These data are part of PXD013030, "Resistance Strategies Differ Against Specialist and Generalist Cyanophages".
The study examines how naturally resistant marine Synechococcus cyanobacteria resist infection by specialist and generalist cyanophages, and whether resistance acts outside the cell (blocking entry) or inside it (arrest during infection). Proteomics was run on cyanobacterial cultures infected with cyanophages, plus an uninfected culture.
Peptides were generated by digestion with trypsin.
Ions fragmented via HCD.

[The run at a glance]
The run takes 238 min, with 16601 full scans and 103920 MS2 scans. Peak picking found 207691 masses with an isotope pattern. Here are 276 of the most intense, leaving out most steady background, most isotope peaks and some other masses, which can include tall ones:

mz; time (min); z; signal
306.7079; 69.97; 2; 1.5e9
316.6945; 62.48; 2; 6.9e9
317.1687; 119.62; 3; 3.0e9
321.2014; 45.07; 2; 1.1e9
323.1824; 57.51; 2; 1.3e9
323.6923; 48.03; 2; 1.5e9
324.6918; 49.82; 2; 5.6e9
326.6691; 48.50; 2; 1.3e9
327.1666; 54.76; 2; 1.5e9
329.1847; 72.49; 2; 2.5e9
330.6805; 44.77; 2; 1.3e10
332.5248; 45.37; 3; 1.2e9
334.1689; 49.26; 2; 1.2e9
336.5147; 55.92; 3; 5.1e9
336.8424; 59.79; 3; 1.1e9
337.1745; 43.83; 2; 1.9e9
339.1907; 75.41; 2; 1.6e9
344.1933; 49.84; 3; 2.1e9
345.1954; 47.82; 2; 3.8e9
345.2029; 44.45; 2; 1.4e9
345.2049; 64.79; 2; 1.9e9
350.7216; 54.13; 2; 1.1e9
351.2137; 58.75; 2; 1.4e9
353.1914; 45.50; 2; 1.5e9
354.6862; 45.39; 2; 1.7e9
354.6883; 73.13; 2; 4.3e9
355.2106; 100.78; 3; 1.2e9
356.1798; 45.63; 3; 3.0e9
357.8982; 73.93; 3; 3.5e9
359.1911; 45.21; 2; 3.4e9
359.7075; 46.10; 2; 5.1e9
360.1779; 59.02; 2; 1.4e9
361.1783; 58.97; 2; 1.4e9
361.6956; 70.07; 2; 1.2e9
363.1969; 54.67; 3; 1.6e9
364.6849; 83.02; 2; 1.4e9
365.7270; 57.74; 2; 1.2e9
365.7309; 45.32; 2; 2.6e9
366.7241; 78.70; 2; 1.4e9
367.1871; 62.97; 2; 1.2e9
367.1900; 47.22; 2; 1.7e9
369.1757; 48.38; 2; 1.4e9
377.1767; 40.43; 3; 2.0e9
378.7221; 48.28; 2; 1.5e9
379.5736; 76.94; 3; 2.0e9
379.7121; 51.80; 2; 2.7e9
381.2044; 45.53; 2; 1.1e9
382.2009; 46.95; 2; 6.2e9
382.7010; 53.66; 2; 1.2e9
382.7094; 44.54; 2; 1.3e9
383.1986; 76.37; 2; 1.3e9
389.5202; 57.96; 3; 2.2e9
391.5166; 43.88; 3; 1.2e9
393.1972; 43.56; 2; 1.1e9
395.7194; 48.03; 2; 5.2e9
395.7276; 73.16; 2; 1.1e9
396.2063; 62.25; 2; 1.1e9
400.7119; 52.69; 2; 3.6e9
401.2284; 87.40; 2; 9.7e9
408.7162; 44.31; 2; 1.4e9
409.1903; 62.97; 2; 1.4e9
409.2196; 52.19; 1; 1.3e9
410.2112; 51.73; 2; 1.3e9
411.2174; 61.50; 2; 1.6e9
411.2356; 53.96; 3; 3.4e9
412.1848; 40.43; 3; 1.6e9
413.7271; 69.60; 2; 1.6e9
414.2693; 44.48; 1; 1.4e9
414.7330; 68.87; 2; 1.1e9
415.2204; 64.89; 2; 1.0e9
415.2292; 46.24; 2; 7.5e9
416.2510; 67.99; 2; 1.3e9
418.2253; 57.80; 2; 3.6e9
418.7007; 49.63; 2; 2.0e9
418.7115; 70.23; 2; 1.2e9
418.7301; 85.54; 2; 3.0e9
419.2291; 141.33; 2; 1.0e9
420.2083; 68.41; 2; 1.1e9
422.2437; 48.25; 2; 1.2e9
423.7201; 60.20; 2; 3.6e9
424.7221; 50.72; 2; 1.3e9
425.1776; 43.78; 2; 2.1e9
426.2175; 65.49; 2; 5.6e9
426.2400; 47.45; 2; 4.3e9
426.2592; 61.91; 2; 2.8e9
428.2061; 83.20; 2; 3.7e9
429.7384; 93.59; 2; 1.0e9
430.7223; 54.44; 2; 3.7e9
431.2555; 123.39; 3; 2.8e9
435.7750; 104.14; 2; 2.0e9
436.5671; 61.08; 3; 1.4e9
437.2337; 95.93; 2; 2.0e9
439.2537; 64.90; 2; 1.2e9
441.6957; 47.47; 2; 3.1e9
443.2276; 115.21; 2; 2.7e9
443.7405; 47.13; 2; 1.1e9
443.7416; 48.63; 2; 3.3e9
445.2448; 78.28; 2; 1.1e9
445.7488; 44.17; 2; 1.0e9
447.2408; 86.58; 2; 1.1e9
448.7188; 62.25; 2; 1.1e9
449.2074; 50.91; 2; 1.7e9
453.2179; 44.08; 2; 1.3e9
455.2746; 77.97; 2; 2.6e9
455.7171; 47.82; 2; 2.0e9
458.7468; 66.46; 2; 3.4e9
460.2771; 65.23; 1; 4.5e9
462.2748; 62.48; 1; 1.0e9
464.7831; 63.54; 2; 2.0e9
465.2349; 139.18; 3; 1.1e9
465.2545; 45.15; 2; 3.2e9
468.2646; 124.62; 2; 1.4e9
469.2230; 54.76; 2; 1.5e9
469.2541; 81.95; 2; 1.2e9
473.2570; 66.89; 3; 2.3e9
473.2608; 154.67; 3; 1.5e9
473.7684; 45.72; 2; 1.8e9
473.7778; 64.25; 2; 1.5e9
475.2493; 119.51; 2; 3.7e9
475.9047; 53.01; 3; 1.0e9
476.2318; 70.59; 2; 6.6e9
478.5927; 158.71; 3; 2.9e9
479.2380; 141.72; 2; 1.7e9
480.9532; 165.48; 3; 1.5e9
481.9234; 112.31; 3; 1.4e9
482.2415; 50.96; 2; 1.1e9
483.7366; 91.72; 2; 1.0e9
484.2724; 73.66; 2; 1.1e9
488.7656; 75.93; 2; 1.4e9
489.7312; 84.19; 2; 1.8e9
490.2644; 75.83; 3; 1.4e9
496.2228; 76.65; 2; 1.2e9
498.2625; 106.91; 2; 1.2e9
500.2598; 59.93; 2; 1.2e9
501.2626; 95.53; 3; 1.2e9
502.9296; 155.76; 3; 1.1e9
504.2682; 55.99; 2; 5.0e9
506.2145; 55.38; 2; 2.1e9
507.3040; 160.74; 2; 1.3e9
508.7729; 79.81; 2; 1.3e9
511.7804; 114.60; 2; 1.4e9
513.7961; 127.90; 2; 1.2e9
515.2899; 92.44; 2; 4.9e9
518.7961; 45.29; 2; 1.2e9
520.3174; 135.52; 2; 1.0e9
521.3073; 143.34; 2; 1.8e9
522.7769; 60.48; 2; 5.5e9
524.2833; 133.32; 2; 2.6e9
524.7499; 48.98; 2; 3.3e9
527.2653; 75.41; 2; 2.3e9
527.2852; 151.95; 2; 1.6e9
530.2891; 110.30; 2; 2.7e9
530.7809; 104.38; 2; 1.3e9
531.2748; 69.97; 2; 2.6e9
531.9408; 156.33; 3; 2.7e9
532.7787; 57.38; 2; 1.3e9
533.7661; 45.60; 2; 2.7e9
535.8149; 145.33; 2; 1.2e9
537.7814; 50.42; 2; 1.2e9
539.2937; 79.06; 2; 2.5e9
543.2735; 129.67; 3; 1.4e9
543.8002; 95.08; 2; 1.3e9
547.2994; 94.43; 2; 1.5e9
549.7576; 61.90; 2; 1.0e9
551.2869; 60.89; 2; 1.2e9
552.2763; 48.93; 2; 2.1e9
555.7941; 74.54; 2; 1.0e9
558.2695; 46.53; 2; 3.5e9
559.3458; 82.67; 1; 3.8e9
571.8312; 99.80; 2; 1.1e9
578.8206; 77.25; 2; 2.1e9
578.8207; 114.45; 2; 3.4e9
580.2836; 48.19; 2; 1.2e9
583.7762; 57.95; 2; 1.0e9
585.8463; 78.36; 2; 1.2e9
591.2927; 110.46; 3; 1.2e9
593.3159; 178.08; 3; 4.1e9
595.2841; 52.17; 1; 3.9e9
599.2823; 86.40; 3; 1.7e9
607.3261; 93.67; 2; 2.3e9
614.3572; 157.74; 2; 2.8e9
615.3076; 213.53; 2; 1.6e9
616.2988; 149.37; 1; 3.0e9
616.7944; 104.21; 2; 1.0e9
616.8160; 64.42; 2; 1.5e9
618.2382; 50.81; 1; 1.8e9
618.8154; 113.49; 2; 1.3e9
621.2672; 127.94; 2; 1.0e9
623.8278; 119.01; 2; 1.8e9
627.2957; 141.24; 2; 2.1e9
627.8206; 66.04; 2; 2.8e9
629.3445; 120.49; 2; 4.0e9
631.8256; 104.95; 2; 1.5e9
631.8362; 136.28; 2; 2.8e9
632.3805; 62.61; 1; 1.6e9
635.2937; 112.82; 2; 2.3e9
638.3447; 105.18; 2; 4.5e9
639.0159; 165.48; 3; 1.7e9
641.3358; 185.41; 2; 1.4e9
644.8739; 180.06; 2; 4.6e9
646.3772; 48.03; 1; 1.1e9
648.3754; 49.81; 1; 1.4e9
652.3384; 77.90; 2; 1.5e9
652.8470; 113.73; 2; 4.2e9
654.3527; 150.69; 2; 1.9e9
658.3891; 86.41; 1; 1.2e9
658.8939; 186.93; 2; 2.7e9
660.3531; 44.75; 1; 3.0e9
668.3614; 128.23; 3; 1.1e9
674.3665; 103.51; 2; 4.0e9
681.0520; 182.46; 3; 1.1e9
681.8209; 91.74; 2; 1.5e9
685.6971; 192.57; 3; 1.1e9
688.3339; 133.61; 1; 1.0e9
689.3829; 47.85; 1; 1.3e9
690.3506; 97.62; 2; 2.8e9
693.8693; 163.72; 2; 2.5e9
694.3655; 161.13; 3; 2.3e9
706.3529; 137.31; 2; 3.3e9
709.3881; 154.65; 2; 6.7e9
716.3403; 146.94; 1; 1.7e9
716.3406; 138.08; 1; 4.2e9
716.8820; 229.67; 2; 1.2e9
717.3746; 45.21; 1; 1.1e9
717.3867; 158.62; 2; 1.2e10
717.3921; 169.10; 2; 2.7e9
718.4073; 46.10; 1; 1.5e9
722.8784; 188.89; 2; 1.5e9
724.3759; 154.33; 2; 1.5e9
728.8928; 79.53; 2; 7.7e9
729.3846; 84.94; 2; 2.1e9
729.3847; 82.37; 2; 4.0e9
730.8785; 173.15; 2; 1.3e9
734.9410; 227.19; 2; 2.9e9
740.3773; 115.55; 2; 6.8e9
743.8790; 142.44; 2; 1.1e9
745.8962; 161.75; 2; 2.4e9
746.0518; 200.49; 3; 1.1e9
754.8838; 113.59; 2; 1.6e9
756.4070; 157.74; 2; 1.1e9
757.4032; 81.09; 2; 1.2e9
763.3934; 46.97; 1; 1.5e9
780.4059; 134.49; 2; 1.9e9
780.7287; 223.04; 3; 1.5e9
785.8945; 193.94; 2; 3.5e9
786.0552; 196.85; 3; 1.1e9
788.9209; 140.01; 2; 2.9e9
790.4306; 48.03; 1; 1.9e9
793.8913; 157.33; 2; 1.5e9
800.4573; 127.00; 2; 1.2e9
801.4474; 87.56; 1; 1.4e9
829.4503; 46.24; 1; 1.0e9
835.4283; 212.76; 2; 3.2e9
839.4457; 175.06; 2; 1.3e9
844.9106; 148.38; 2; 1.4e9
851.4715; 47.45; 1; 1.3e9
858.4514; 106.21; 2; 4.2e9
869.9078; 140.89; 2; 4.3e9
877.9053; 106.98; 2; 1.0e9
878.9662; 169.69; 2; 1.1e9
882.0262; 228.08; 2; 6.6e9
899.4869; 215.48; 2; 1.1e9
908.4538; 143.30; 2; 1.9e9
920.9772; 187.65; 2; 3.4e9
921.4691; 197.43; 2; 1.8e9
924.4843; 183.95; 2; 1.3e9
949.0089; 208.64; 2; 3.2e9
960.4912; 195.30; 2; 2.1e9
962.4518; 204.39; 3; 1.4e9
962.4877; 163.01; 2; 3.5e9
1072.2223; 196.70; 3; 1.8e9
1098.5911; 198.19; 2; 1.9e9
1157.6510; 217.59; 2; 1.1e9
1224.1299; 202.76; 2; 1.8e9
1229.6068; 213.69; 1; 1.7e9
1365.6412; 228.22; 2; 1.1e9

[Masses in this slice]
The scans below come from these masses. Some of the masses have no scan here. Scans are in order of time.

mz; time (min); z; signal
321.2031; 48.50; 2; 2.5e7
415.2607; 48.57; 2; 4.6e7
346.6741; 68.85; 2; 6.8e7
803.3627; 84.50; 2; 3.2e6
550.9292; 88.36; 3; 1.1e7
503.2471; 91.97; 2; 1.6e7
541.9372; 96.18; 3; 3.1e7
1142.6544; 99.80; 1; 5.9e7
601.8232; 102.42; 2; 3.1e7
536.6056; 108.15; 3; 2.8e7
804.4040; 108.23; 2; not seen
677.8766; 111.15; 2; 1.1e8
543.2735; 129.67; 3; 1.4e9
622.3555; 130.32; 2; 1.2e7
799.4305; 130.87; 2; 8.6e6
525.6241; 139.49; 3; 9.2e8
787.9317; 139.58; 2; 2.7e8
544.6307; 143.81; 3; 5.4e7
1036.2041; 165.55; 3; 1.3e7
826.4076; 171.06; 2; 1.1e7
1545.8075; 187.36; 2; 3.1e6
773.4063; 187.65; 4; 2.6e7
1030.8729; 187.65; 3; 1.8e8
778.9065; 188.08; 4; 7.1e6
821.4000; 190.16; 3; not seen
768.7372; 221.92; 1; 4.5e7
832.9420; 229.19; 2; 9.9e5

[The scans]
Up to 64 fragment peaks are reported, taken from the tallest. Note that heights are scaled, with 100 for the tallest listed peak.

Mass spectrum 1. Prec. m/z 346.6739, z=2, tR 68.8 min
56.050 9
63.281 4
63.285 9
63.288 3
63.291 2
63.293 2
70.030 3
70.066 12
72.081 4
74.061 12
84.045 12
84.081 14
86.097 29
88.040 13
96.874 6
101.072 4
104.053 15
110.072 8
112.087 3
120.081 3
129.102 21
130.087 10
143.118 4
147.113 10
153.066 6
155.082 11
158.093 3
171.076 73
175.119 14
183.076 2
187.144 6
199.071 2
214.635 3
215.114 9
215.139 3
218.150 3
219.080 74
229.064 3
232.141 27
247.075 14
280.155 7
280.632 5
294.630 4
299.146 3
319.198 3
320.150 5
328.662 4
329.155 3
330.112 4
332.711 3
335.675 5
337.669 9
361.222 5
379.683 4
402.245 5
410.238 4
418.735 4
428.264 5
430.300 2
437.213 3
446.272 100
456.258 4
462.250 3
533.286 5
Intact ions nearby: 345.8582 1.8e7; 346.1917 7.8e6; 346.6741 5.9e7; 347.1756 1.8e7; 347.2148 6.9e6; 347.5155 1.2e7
First choice: unidentified

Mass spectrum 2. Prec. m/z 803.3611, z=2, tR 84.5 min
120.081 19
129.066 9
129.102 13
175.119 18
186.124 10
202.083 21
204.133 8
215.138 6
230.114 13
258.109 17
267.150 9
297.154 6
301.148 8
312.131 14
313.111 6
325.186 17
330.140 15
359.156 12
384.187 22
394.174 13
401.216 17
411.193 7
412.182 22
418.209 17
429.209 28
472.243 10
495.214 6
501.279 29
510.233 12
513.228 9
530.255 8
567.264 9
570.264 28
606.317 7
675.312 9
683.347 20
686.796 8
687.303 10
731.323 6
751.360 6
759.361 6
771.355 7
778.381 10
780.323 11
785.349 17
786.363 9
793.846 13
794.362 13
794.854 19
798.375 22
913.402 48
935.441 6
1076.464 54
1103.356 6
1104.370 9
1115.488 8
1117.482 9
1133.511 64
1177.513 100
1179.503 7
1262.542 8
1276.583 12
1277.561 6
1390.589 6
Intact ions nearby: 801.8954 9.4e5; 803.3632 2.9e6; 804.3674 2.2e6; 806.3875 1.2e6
First choice: unidentified

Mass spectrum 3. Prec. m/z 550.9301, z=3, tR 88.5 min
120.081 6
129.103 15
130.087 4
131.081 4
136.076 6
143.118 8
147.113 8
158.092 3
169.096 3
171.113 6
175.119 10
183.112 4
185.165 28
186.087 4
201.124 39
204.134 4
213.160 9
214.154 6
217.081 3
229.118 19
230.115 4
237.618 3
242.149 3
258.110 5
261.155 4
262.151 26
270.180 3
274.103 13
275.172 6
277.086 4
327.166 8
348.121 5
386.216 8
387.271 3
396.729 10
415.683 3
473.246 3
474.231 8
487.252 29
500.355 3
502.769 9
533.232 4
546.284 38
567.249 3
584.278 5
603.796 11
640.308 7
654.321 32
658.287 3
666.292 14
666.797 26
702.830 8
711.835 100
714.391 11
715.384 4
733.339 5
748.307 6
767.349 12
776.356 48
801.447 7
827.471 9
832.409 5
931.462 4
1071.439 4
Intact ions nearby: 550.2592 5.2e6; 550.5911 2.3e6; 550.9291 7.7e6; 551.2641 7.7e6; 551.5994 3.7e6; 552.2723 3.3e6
First choice: VEDTDSPDRFAVSGR
Reliability: 0.99
Fragment matches: y13++ at 711.835 | y14++ at 776.356 | a2 at 201.124 | y10++ at 546.284 | y12++ at 654.321 | b2 at 229.118 | y14-H2O++ at 767.349 | y11++ at 603.796 | y1 at 175.119 | y7++ at 396.729 | y9++ at 502.769 | int. AV-CO at 143.118 | y13-H2O++ at 702.830 | int. AV at 171.113 | immonium F at 120.081 | y1-NH3 at 158.092 | int. DT at 217.081

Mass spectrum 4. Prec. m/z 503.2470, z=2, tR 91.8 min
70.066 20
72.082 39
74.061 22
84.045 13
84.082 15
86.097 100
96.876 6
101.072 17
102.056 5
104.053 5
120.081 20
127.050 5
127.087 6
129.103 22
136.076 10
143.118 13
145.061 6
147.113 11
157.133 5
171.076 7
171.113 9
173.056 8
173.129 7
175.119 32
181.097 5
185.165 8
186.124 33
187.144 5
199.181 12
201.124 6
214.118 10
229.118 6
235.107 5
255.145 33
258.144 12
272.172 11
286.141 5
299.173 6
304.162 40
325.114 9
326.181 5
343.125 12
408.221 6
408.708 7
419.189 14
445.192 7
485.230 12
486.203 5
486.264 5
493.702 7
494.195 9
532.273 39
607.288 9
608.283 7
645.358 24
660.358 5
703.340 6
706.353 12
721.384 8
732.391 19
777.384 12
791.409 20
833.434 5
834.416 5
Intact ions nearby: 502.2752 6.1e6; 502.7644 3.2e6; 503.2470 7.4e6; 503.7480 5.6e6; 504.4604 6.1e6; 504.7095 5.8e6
First choice: GDTSILDER
Reliability: 0.99
Fragment matches: immonium L/I at 86.097 | y2 at 304.162 | y4 at 532.273 | y1 at 175.119 | y5 at 645.358 | immonium T at 74.061 | y6 at 732.391 | y3 at 419.189 | immonium E-H2O at 84.045 | b4-H2O at 343.125 | b2 at 173.056 | y7-NH3++ at 408.708 | a2 at 145.061 | y7-H2O++ at 408.221 | y7 at 833.434 | immonium E at 102.056

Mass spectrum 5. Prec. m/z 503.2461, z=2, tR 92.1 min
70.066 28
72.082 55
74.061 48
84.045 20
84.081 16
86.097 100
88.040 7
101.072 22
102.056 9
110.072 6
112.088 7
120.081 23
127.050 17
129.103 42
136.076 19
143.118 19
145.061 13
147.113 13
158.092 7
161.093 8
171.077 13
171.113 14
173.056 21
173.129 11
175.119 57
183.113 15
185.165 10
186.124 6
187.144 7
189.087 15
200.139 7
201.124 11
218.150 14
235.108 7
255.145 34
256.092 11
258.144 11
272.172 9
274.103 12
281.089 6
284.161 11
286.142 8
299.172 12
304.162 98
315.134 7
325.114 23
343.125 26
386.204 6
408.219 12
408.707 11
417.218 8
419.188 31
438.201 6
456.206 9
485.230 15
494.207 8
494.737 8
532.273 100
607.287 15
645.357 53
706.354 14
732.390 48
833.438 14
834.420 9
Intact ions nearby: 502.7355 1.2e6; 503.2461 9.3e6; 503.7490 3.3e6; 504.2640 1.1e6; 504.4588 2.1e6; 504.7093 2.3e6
The same precursor as scan 4 and at about the same time. Recurring here: scan 4's b2, y1, y2, y3, y4, y5, y6 and y7.
First choice: GDTSILDER
Reliability: 0.99
Fragment matches: immonium L/I at 86.097 | y4 at 532.273 | y2 at 304.162 | y1 at 175.119 | y5 at 645.357 | y6 at 732.390 | immonium T at 74.061 | y3 at 419.188 | b4-H2O at 343.125 | b2 at 173.056 | immonium E-H2O at 84.045 | int. SI-H2O at 183.113 | int. TS at 189.087 | y7 at 833.438 | int. TS-H2O at 171.077 | a2 at 145.061 | y7-H2O++ at 408.219 | b3 at 274.103 | y7-NH3++ at 408.707 | b3-H2O at 256.092 | int. SI-CO at 173.129 | int. SI at 201.124 | immonium E at 102.056 | b5-H2O at 456.206 | int. TS-CO at 161.093 | y7++ at 417.218 | prec-NH3++ at 494.737 | y1-NH3 at 158.092 | immonium D at 88.040 | immonium R-NH3 at 112.088

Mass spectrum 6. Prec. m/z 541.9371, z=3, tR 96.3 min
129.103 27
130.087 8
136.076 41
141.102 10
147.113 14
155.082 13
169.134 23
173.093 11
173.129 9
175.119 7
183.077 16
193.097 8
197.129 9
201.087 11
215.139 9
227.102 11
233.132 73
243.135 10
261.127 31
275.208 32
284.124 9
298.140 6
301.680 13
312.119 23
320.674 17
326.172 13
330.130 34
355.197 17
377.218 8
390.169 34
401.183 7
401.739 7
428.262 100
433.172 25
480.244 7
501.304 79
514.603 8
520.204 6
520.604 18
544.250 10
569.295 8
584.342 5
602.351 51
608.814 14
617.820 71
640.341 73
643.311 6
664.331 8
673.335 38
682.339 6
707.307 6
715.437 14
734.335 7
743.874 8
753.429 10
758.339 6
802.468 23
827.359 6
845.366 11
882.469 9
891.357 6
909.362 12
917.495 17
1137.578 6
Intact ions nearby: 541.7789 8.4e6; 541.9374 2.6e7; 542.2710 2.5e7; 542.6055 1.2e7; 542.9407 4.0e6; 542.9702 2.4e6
First choice: M(+15.99)IEPGYDSLTPEKK
Reliability: 0.99
Fragment matches: y4 at 501.304 | a2 at 233.132 | y11++ at 617.820 | y5 at 602.351 | immonium Y at 136.076 | y12-H2O++ at 673.335 | b3 at 390.169 | y2 at 275.208 | b2 at 261.127 | y1-H2O at 129.103 | int. PGYD at 433.172 | y7 at 802.468 | prec-CH4SO+++ at 520.604 | y8 at 917.495 | int. PEK at 355.197 | y11-H2O++ at 608.814 | y6 at 715.437 | y1 at 147.113 | y5++ at 301.680 | b3-CH4SO at 326.172 | int. PG at 155.082 | b8 at 909.362 | int. EP at 227.102 | b8-CH4SO at 845.366 | int. IE at 243.135 | b2-CH4SO at 197.129 | int. EPG at 284.124 | int. LT at 215.139 | y1-NH3 at 130.087 | y10++ at 569.295 | y7++ at 401.739 | b5-CH4SO at 480.244 | y12++ at 682.339 | b6 at 707.307 | b8-H2O at 891.357 | y10 at 1137.578 | int. PGYDS at 520.204 | b7-CH4SO at 758.339 | b6-CH4SO at 643.311 | y5-H2O at 584.342

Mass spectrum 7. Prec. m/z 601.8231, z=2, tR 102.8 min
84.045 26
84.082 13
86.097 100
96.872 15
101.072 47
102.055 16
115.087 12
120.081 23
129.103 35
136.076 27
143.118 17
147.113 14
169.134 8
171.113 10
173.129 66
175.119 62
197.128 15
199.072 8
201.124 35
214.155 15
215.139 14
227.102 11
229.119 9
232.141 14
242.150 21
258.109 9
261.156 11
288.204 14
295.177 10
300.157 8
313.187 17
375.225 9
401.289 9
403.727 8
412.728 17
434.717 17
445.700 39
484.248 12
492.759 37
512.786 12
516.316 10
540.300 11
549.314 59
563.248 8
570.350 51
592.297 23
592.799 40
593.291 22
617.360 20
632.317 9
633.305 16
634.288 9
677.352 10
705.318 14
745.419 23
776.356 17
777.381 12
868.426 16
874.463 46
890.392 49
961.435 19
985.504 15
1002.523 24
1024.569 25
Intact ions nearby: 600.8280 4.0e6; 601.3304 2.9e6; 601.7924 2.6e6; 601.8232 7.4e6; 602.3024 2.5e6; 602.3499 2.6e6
First choice: SLQEQTDIIR
Reliability: 0.99
Fragment matches: immonium L/I at 86.097 | a2 at 173.129 | y1 at 175.119 | immonium Q at 101.072 | y7 at 874.463 | y8-H2O++ at 492.759 | b2 at 201.124 | immonium E-H2O at 84.045 | y8 at 1002.523 | y6 at 745.419 | y5 at 617.360 | immonium E at 102.055 | y8-NH3 at 985.504 | y2 at 288.204 | y4 at 516.316 | y3 at 401.289

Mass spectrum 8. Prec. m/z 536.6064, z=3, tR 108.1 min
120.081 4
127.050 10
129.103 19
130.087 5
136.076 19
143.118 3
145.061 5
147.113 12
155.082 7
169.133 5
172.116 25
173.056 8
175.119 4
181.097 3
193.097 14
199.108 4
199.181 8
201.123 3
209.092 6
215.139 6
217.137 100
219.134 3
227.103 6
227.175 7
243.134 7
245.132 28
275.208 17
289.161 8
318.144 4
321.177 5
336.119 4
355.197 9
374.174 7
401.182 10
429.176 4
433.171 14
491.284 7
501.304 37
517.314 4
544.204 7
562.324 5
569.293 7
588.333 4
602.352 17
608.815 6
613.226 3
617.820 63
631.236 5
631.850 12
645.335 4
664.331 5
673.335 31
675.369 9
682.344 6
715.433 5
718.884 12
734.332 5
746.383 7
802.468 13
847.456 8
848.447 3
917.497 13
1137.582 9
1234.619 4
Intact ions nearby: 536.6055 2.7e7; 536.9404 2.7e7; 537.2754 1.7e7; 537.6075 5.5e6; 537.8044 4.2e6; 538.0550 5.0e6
Relative to scan 6, the neutral mass is about 15.99 Da lighter. The peaks in common include that scan's y5, y6, y7, y8, y10, y10++, y11++ and y12++. Shifted by that mass: that scan's b2 to 245.132, b3 to 374.174.
First choice: MIEPGYDSLTPEKK
Reliability: 0.99
Fragment matches: a2 at 217.137 | y11++ at 617.820 | y4 at 501.304 | y12-H2O++ at 673.335 | b2 at 245.132 | y1-H2O at 129.103 | immonium Y at 136.076 | y5 at 602.352 | y2 at 275.208 | int. PGYD at 433.171 | y7 at 802.468 | y8 at 917.497 | y1 at 147.113 | int. PEK at 355.197 | y10 at 1137.582 | b3 at 374.174 | int. PG at 155.082 | int. IE at 243.134 | y10++ at 569.293 | int. LT at 215.139 | y11-H2O++ at 608.815 | int. EP at 227.103 | y12++ at 682.344 | int. EP-H2O at 209.092 | y1-NH3 at 130.087 | y6 at 715.433 | int. GYD at 336.119 | int. TP at 199.108 | int. PGY at 318.144 | int. SL at 201.123 | int. TP-H2O at 181.097

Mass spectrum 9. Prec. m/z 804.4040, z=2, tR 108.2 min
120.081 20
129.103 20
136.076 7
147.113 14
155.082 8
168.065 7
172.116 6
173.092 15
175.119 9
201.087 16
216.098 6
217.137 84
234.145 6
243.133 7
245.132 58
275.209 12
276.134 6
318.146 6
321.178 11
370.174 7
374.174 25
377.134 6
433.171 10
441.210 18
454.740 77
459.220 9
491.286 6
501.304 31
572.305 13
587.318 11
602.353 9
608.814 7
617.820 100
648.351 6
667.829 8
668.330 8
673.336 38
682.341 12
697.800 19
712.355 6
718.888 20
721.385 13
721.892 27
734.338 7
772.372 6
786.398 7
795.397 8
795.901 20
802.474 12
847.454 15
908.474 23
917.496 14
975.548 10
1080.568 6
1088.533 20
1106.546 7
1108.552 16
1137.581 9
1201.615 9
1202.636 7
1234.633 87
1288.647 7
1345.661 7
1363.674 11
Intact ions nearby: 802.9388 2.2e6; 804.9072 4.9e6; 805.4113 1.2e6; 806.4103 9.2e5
Same neutral mass as scan 8, at another charge and at about the same time. Recurring here: that scan's y2, y4, y5, y7, y8, y10, y11++ and y12++.
First choice: MIEPGYDSLTPEKK
Reliability: 0.99
Fragment matches: y11++ at 617.820 | y11 at 1234.633 | a2 at 217.137 | b2 at 245.132 | y12-H2O++ at 673.336 | y4 at 501.304 | b3 at 374.174 | y1-H2O at 129.103 | y1 at 147.113 | y8 at 917.496 | y2 at 275.209 | y12++ at 682.341 | y7 at 802.474 | y12 at 1363.674 | int. PGYD at 433.171 | y10 at 1137.581 | y5 at 602.353 | int. PG at 155.082 | prec-H2O++ at 795.397 | immonium Y at 136.076 | y11-H2O++ at 608.814 | y12-H2O at 1345.661 | int. IE at 243.133 | y9 at 1080.568 | int. PGY at 318.146

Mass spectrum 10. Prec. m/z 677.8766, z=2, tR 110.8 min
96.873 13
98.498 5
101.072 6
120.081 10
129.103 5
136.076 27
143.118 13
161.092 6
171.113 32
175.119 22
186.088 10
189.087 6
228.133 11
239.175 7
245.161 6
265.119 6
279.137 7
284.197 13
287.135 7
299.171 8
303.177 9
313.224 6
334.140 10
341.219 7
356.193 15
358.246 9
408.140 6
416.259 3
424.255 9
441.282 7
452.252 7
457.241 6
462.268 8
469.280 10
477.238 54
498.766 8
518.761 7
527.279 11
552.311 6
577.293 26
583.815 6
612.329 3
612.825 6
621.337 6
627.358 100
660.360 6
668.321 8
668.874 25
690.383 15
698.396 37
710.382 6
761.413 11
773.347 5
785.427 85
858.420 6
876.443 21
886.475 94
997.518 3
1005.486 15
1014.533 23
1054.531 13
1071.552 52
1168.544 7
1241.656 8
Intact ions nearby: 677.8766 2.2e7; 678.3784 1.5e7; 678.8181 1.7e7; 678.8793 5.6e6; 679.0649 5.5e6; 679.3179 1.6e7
First choice: IGLGQTSAPNLQR
Reliability: 0.99
Fragment matches: y5 at 627.358 | y8 at 886.475 | y7 at 785.427 | y10 at 1071.552 | y6 at 698.396 | b2 at 171.113 | prec-H2O++ at 668.874 | y9 at 1014.533 | y1 at 175.119 | int. NLQ at 356.193 | b3 at 284.197 | y10-NH3 at 1054.531 | a2 at 143.118 | y10-H2O++ at 527.279 | int. NL at 228.133 | int. GQ at 186.088 | b5 at 469.280 | y2 at 303.177 | int. LGQ at 299.171 | y9-H2O++ at 498.766 | y12 at 1241.656 | b4 at 341.219 | a5 at 441.282 | b5-NH3 at 452.252 | int. GQT at 287.135 | b8-H2O at 710.382 | y12++ at 621.337 | immonium Q at 101.072 | y11-H2O++ at 583.815 | a4 at 313.224 | y12-NH3++ at 612.825 | int. TS-CO at 161.092 | int. TS at 189.087 | b6-H2O at 552.311 | y12-H2O++ at 612.329 | y3 at 416.259

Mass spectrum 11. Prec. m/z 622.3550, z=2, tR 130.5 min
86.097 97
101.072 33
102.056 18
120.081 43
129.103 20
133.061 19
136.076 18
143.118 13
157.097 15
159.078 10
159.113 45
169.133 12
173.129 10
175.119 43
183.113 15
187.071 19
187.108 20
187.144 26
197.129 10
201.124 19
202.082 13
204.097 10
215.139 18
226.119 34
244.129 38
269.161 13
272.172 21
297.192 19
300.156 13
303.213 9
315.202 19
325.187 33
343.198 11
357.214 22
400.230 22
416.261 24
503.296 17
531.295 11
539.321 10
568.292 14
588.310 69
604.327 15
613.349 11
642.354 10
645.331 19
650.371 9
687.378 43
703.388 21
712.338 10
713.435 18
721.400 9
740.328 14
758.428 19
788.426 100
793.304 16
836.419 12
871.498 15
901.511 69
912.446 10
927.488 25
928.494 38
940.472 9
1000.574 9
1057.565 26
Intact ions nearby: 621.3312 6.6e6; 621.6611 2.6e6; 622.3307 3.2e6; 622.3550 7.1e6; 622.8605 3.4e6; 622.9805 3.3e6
First choice: VGSVLTVGDGIAR
Reliability: 0.99
Fragment matches: y8 at 788.426 | immonium L/I at 86.097 | y9 at 901.511 | y6 at 588.310 | int. SV-CO at 159.113 | y7 at 687.378 | y1 at 175.119 | b3 at 244.129 | b3-H2O at 226.119 | b4-H2O at 325.187 | int. LT-CO at 187.144 | y4 at 416.261 | int. GSVL at 357.214 | int. SV at 187.108 | a2 at 129.103 | a4 at 315.202 | int. TV at 201.124 | int. LT at 215.139 | b2 at 157.097 | int. TV-H2O at 183.113 | prec-H2O++ at 613.349 | b4 at 343.198 | int. LT-H2O at 197.129 | int. TV-CO at 173.129 | b6-H2O at 539.321 | y10 at 1000.574

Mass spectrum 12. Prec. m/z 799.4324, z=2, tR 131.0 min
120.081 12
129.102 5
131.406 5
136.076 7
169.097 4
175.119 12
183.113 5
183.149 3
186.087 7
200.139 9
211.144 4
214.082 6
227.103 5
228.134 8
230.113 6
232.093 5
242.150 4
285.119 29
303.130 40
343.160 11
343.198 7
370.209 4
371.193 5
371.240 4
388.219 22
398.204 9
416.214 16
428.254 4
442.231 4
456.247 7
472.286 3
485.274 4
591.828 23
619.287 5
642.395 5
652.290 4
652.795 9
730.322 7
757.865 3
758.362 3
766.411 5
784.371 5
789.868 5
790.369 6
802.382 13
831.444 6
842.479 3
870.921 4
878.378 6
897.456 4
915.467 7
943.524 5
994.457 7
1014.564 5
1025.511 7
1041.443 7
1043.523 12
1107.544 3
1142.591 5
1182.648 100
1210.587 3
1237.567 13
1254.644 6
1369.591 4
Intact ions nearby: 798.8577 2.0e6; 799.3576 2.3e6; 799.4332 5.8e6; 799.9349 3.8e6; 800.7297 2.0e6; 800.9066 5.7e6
First choice: SGSAIPAATAEGLTPVR
Reliability: 0.99
Fragment matches: y12 at 1182.648 | b4 at 303.130 | b4-H2O at 285.119 | y12++ at 591.828 | a5 at 388.219 | b5 at 416.214 | y1 at 175.119 | b5-H2O at 398.204 | b3-H2O at 214.082 | y9 at 943.524 | y6 at 642.395 | int. AEGL at 371.193 | y10 at 1014.564 | b3 at 232.093 | int. IP at 211.144 | y3 at 371.240 | int. PA at 169.097 | y4 at 472.286 | y8 at 842.479 | int. IP-CO at 183.149

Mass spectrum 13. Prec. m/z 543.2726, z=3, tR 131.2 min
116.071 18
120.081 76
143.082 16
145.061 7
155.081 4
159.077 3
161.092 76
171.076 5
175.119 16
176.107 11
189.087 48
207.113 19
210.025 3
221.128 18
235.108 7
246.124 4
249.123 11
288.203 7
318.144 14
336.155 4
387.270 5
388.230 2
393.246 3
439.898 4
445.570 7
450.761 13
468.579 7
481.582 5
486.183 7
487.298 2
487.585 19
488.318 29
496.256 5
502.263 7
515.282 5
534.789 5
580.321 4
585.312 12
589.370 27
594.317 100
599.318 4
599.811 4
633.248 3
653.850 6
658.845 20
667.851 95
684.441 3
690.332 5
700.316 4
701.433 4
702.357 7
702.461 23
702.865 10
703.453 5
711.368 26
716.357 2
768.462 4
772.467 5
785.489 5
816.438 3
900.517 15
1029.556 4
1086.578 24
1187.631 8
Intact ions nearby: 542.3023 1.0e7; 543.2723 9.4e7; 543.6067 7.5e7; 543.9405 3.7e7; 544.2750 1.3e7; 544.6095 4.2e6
First choice: no reliable match

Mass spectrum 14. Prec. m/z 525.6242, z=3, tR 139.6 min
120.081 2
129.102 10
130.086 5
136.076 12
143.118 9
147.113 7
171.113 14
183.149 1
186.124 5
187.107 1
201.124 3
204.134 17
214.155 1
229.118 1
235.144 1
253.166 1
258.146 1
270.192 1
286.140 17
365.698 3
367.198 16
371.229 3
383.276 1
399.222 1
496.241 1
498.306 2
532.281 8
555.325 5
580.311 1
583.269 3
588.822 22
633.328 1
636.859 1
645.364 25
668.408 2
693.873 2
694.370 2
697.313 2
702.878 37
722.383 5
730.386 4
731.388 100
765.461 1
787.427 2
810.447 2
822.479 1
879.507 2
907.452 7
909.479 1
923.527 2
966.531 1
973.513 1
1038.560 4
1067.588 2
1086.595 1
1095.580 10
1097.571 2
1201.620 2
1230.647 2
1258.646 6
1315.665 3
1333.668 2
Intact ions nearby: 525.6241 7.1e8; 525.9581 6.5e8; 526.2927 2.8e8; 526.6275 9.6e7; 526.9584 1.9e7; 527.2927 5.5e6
First choice: LGDLLRPLNSEYGK
Reliability: 0.99
Fragment matches: y13++ at 731.388 | y12++ at 702.878 | y11++ at 645.364 | y10++ at 588.822 | b3 at 286.140 | y2 at 204.134 | y3 at 367.198 | b2 at 171.113 | immonium Y at 136.076 | y1-H2O at 129.102 | a2 at 143.118 | y9++ at 532.281 | y1 at 147.113 | y8 at 907.452 | y13-H2O++ at 722.383 | y2-H2O at 186.124 | y1-NH3 at 130.086 | int. DL-CO at 201.124 | y5 at 583.269 | a4 at 371.229 | y6 at 697.313 | y12-NH3++ at 694.370 | y12-H2O++ at 693.873 | b6 at 668.408 | int. DLLR at 498.306 | b7 at 765.461 | y4 at 496.241 | int. DL at 229.118 | b4 at 399.222 | int. LLR at 383.276 | int. LR at 270.192 | y10-NH3++ at 580.311 | y2-NH3 at 187.107 | a3 at 258.146

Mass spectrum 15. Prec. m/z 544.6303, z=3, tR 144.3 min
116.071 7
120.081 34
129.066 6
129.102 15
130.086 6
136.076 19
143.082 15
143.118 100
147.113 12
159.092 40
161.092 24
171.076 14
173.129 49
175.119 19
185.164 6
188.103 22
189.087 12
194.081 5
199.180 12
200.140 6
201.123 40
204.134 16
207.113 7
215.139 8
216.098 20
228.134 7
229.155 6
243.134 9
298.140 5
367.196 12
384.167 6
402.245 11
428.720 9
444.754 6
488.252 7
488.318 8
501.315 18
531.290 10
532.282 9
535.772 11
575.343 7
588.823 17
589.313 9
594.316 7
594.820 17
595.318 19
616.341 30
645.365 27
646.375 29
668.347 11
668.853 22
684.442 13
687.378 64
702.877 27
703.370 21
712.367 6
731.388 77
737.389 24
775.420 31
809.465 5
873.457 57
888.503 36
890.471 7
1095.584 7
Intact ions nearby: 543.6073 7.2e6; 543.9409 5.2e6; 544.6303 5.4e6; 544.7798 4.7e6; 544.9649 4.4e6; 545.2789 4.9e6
Against scan 14, this peptide measures about 57.02 Da heavier. Shared peaks include scan 14's y1, y2, y3, y9++, y10++, y11++, y12++ and y13++. Moved by the same mass: that scan's b2 to 228.134.
First choice: (+57.02)-LGDLLRPLNSEYGK
Reliability: 0.80
Also possible: something else (0.20)
Fragment matches: a1 at 143.118 | y13++ at 731.388 | y11++ at 645.365 | y12++ at 702.877 | immonium Y at 136.076 | y10++ at 588.823 | y2 at 204.134 | y1-H2O at 129.102 | y3 at 367.196 | y1 at 147.113 | y9++ at 532.282 | b2 at 228.134 | a2 at 200.140 | y1-NH3 at 130.086

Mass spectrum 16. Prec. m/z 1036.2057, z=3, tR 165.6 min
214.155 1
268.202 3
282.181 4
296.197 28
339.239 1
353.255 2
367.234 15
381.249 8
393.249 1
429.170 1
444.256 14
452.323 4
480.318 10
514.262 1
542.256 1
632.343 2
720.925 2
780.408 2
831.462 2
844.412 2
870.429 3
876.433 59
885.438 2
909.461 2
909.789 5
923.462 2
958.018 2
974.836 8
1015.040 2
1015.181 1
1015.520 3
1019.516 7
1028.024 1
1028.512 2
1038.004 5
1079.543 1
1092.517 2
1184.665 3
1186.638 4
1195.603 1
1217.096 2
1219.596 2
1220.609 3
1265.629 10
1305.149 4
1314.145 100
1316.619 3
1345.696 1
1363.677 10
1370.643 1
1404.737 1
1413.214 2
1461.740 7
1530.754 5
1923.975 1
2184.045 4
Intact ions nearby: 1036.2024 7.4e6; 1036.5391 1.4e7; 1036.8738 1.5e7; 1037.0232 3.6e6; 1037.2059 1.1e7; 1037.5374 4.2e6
First choice: AIPVVPPSSTEALGW(+15.99)SFRPSPNLQDAPTR
Reliability: 0.40
Also possible: something else (0.60)
Fragment matches: y24++ at 1314.145 | int. PVV at 296.197 | y4 at 444.256 | b5 at 480.318 | y25++ at 1363.677 | y23++ at 1265.629 | b4 at 381.249 | y27+++ at 974.836 | y27++ at 1461.740 | y24-H2O++ at 1305.149 | b3 at 282.181 | a5 at 452.323 | y15-H2O++ at 885.438 | y26++ at 1413.214 | a4 at 353.255 | y22++ at 1217.096 | int. PVVP at 393.249 | y5-NH3 at 542.256 | y19++ at 1079.543 | y11 at 1195.603

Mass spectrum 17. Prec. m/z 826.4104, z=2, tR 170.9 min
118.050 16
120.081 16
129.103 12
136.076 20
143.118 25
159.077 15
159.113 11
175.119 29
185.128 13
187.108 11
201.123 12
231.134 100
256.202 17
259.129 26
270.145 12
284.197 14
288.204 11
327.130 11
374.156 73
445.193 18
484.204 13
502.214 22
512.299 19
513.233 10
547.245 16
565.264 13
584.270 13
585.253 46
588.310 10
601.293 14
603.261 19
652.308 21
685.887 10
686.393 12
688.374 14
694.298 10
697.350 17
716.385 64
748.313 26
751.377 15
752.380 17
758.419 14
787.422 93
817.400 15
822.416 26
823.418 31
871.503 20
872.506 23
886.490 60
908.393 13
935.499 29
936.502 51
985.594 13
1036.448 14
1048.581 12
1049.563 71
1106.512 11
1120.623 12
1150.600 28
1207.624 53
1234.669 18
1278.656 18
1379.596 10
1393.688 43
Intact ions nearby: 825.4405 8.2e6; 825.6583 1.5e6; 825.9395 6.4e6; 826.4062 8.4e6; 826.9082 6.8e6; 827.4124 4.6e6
First choice: unidentified

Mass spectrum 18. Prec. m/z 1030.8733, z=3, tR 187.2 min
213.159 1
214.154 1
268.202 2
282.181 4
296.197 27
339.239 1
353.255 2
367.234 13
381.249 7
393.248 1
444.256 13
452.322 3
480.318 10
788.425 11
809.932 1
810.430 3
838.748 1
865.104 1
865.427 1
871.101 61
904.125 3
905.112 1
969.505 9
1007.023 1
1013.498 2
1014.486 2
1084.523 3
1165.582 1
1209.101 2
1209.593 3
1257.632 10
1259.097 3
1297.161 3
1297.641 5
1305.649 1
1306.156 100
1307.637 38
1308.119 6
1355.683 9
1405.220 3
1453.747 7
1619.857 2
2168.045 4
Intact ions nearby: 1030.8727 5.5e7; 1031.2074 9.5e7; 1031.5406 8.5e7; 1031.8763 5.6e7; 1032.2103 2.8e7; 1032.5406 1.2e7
First choice: AIPVVPPSSTEALGWSFRPSPNLQDAPTR
Reliability: 0.90
Fragment matches: y24++ at 1306.156 | int. PVV at 296.197 | y4 at 444.256 | y23++ at 1257.632 | b5 at 480.318 | y25++ at 1355.683 | y27+++ at 969.505 | b4 at 381.249 | y27++ at 1453.747 | y24-NH3++ at 1297.641 | b3 at 282.181 | y22++ 13C at 1209.593 | a5 at 452.322 | y24-H2O++ at 1297.161 | y26++ at 1405.220 | a4 at 353.255 | y22++ at 1209.101 | int. PVVP at 393.248 | y18++ at 1007.023 | y21++ at 1165.582

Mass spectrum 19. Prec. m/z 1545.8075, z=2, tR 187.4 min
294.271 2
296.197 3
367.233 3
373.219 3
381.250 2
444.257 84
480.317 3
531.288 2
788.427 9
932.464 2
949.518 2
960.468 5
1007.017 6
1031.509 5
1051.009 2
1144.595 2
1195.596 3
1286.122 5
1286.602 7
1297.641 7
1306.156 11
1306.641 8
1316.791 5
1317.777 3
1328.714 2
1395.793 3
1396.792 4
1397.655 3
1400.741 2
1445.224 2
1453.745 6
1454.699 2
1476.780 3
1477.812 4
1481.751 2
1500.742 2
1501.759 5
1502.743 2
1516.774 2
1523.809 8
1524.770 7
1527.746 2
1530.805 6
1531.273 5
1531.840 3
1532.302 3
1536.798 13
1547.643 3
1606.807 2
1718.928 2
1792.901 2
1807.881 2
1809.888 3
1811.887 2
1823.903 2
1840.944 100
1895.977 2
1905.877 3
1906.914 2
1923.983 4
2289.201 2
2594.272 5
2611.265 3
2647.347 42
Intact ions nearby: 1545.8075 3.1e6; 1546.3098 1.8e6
The same neutral mass as scan 18, at another charge and at about the same time. Recurring here: that scan's b4, b5, y4, y18++, y24++ and y27++.
First choice: AIPVVPPSSTEALGWSFRPSPNLQDAPTR
Reliability: 0.90
Fragment matches: y4 at 444.257 | b25 at 2647.347 | prec-H2O++ at 1536.798 | y24++ at 1306.156 | y24-NH3++ at 1297.641 | y18++ at 1007.017 | y27++ at 1453.745 | y24-NH3 at 2594.272 | y28-NH3++ at 1501.759 | y17-H2O at 1923.983 | y11 at 1195.596 | int. PVV at 296.197 | y3 at 373.219 | y24 at 2611.265 | b5 at 480.317 | y13-NH3 at 1481.751 | b18 at 1895.977 | b4 at 381.250 | y16-NH3 at 1811.887 | y27-NH3++ at 1445.224 | b10 at 949.518

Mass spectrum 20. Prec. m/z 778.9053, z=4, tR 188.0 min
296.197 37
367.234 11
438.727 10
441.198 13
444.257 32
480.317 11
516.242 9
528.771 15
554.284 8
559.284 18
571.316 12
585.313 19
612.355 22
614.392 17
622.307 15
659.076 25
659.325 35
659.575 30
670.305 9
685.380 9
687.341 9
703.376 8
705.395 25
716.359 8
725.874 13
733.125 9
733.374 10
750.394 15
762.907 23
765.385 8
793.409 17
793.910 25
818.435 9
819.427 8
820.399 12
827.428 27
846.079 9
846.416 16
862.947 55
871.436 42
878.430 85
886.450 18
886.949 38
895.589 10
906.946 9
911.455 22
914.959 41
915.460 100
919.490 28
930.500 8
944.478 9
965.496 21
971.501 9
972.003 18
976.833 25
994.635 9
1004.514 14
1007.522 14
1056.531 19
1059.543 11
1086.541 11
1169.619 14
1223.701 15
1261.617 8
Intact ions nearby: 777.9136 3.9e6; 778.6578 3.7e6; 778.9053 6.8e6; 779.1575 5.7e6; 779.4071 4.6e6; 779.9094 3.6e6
First choice: AIPVVPPSSTEALGWSFRPSPNLQDAPTR and a sodium ion in place of a proton (+21.982 Da), position not fixed by the fragments
Reliability: 0.40
Also possible: something else (0.60)
Fragment matches: y24+++ at 878.430 | y16++ at 914.959 | int. PVV at 296.197 | y4 at 444.257 | y27+++ at 976.833 | y14++ 13C at 793.910 | y25+++ at 911.455 | y17++ 13C at 972.003 | y15++ at 886.450 | y5 at 559.284 | y14++ at 793.409 | y23+++ 13C at 846.416 | b5 at 480.317 | y26+++ at 944.478 | y6 at 687.341 | y17++ at 971.501 | y23+++ at 846.079

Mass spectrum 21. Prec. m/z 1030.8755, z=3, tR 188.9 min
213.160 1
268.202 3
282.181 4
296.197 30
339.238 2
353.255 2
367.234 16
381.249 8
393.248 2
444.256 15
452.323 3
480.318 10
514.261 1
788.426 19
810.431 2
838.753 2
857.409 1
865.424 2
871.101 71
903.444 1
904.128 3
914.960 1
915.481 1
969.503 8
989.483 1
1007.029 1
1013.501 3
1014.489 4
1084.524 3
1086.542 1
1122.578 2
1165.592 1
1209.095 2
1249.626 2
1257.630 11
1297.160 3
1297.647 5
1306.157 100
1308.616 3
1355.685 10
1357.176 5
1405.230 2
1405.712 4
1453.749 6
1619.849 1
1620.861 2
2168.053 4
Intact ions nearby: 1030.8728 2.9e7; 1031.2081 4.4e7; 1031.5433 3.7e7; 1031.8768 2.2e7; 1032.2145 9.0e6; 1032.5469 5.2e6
Same neutral mass as scan 19, at another charge, but 2 min later. Recurring here: scan 19's b4, b5, y4, y18++, y24++ and y27++.
First choice: AIPVVPPSSTEALGWSFRPSPNLQDAPTR
Reliability: 0.90
Fragment matches: y24++ at 1306.157 | int. PVV at 296.197 | y4 at 444.256 | y23++ at 1257.630 | b5 at 480.318 | y25++ at 1355.685 | b4 at 381.249 | y27+++ at 969.503 | y27++ at 1453.749 | y24-NH3++ at 1297.647 | b3 at 282.181 | a5 at 452.323 | y24-H2O++ at 1297.160 | y26++ at 1405.230 | y22++ at 1209.095 | a4 at 353.255 | int. PVVP at 393.248 | y21++ at 1165.592 | y16++ at 914.960 | y18++ at 1007.029

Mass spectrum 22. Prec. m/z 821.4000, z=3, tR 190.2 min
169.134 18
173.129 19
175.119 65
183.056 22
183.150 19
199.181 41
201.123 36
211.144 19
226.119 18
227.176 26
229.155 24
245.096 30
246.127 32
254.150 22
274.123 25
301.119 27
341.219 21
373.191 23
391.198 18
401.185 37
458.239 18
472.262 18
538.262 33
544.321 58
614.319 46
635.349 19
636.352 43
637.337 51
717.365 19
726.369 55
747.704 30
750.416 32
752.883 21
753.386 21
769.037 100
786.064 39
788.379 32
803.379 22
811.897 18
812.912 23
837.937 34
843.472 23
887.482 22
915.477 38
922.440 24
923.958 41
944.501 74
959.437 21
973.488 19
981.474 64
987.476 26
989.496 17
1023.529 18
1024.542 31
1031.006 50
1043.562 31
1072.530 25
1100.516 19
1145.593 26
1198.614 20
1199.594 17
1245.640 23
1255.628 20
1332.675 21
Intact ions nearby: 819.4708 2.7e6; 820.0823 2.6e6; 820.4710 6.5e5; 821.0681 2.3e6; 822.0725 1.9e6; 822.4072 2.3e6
First choice: no peptide assigned

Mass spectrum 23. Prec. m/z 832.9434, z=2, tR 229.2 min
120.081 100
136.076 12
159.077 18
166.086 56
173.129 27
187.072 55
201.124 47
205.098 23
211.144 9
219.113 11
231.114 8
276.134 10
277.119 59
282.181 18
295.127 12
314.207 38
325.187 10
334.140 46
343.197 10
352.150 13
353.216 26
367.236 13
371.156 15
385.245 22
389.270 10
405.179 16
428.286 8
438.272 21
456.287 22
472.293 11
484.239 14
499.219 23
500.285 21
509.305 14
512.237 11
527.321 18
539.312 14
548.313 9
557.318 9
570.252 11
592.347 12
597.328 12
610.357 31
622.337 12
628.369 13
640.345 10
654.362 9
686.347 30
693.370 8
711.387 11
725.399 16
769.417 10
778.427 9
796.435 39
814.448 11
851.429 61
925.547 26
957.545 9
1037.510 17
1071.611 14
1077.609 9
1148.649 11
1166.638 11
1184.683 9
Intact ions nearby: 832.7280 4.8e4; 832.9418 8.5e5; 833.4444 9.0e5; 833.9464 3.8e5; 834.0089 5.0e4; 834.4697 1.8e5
First choice: SLLAAATWPLAAFGEF
Reliability: 0.99
Fragment matches: immonium F at 120.081 | y8 at 851.429 | y2-H2O at 277.119 | y1 at 166.086 | int. GE at 187.072 | b2 at 201.124 | y3-H2O at 334.140 | b8-H2O at 796.435 | b3 at 314.207 | b7-H2O at 610.357 | a2 at 173.129 | int. PLAA at 353.216 | y4 at 499.219 | int. FG at 205.098 | b5 at 456.287 | b4 at 385.245 | int. PLAAF at 500.285 | b5-H2O at 438.272 | int. GE-CO at 159.077 | int. PLA at 282.181 | b6 at 527.321 | y9 at 1037.510 | int. AFGE at 405.179 | b6-H2O at 509.305 | b7 at 628.369 | b4-H2O at 367.236 | y3 at 352.150 | y2 at 295.127 | b12-H2O at 1148.649 | b8 at 814.448 | int. AF at 219.113 | y5 at 570.252 | int. AFG at 276.134 | int. PL at 211.144 | b11-H2O at 1077.609 | a5 at 428.286

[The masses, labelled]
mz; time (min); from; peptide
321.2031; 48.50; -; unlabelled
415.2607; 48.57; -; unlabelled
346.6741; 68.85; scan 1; unlabelled
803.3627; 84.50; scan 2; unlabelled
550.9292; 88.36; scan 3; VEDTDSPDRFAVSGR
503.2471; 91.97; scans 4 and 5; GDTSILDER
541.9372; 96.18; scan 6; M(+15.99)IEPGYDSLTPEKK
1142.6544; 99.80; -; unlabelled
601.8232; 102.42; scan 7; SLQEQTDIIR
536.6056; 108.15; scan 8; MIEPGYDSLTPEKK
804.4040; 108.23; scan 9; MIEPGYDSLTPEKK
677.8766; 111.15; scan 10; IGLGQTSAPNLQR
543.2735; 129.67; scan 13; unlabelled
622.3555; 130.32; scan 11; VGSVLTVGDGIAR
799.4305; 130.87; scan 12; SGSAIPAATAEGLTPVR
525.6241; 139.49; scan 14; LGDLLRPLNSEYGK
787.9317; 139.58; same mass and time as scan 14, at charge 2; LGDLLRPLNSEYGK
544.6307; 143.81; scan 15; (+57.02)-LGDLLRPLNSEYGK (uncertain)
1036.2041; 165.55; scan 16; AIPVVPPSSTEALGW(+15.99)SFRPSPNLQDAPTR (only a guess)
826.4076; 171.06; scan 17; unlabelled
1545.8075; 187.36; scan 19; AIPVVPPSSTEALGWSFRPSPNLQDAPTR
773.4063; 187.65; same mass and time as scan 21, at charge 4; AIPVVPPSSTEALGWSFRPSPNLQDAPTR
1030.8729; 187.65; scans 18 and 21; AIPVVPPSSTEALGWSFRPSPNLQDAPTR
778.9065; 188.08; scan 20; AIPVVPPSSTEALGWSFRPSPNLQDAPTR with a sodium ion in place of a proton (+21.982 Da); the site is not settled (only a guess)
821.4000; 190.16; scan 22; unlabelled
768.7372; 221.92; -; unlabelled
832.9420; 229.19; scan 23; SLLAAATWPLAAFGEF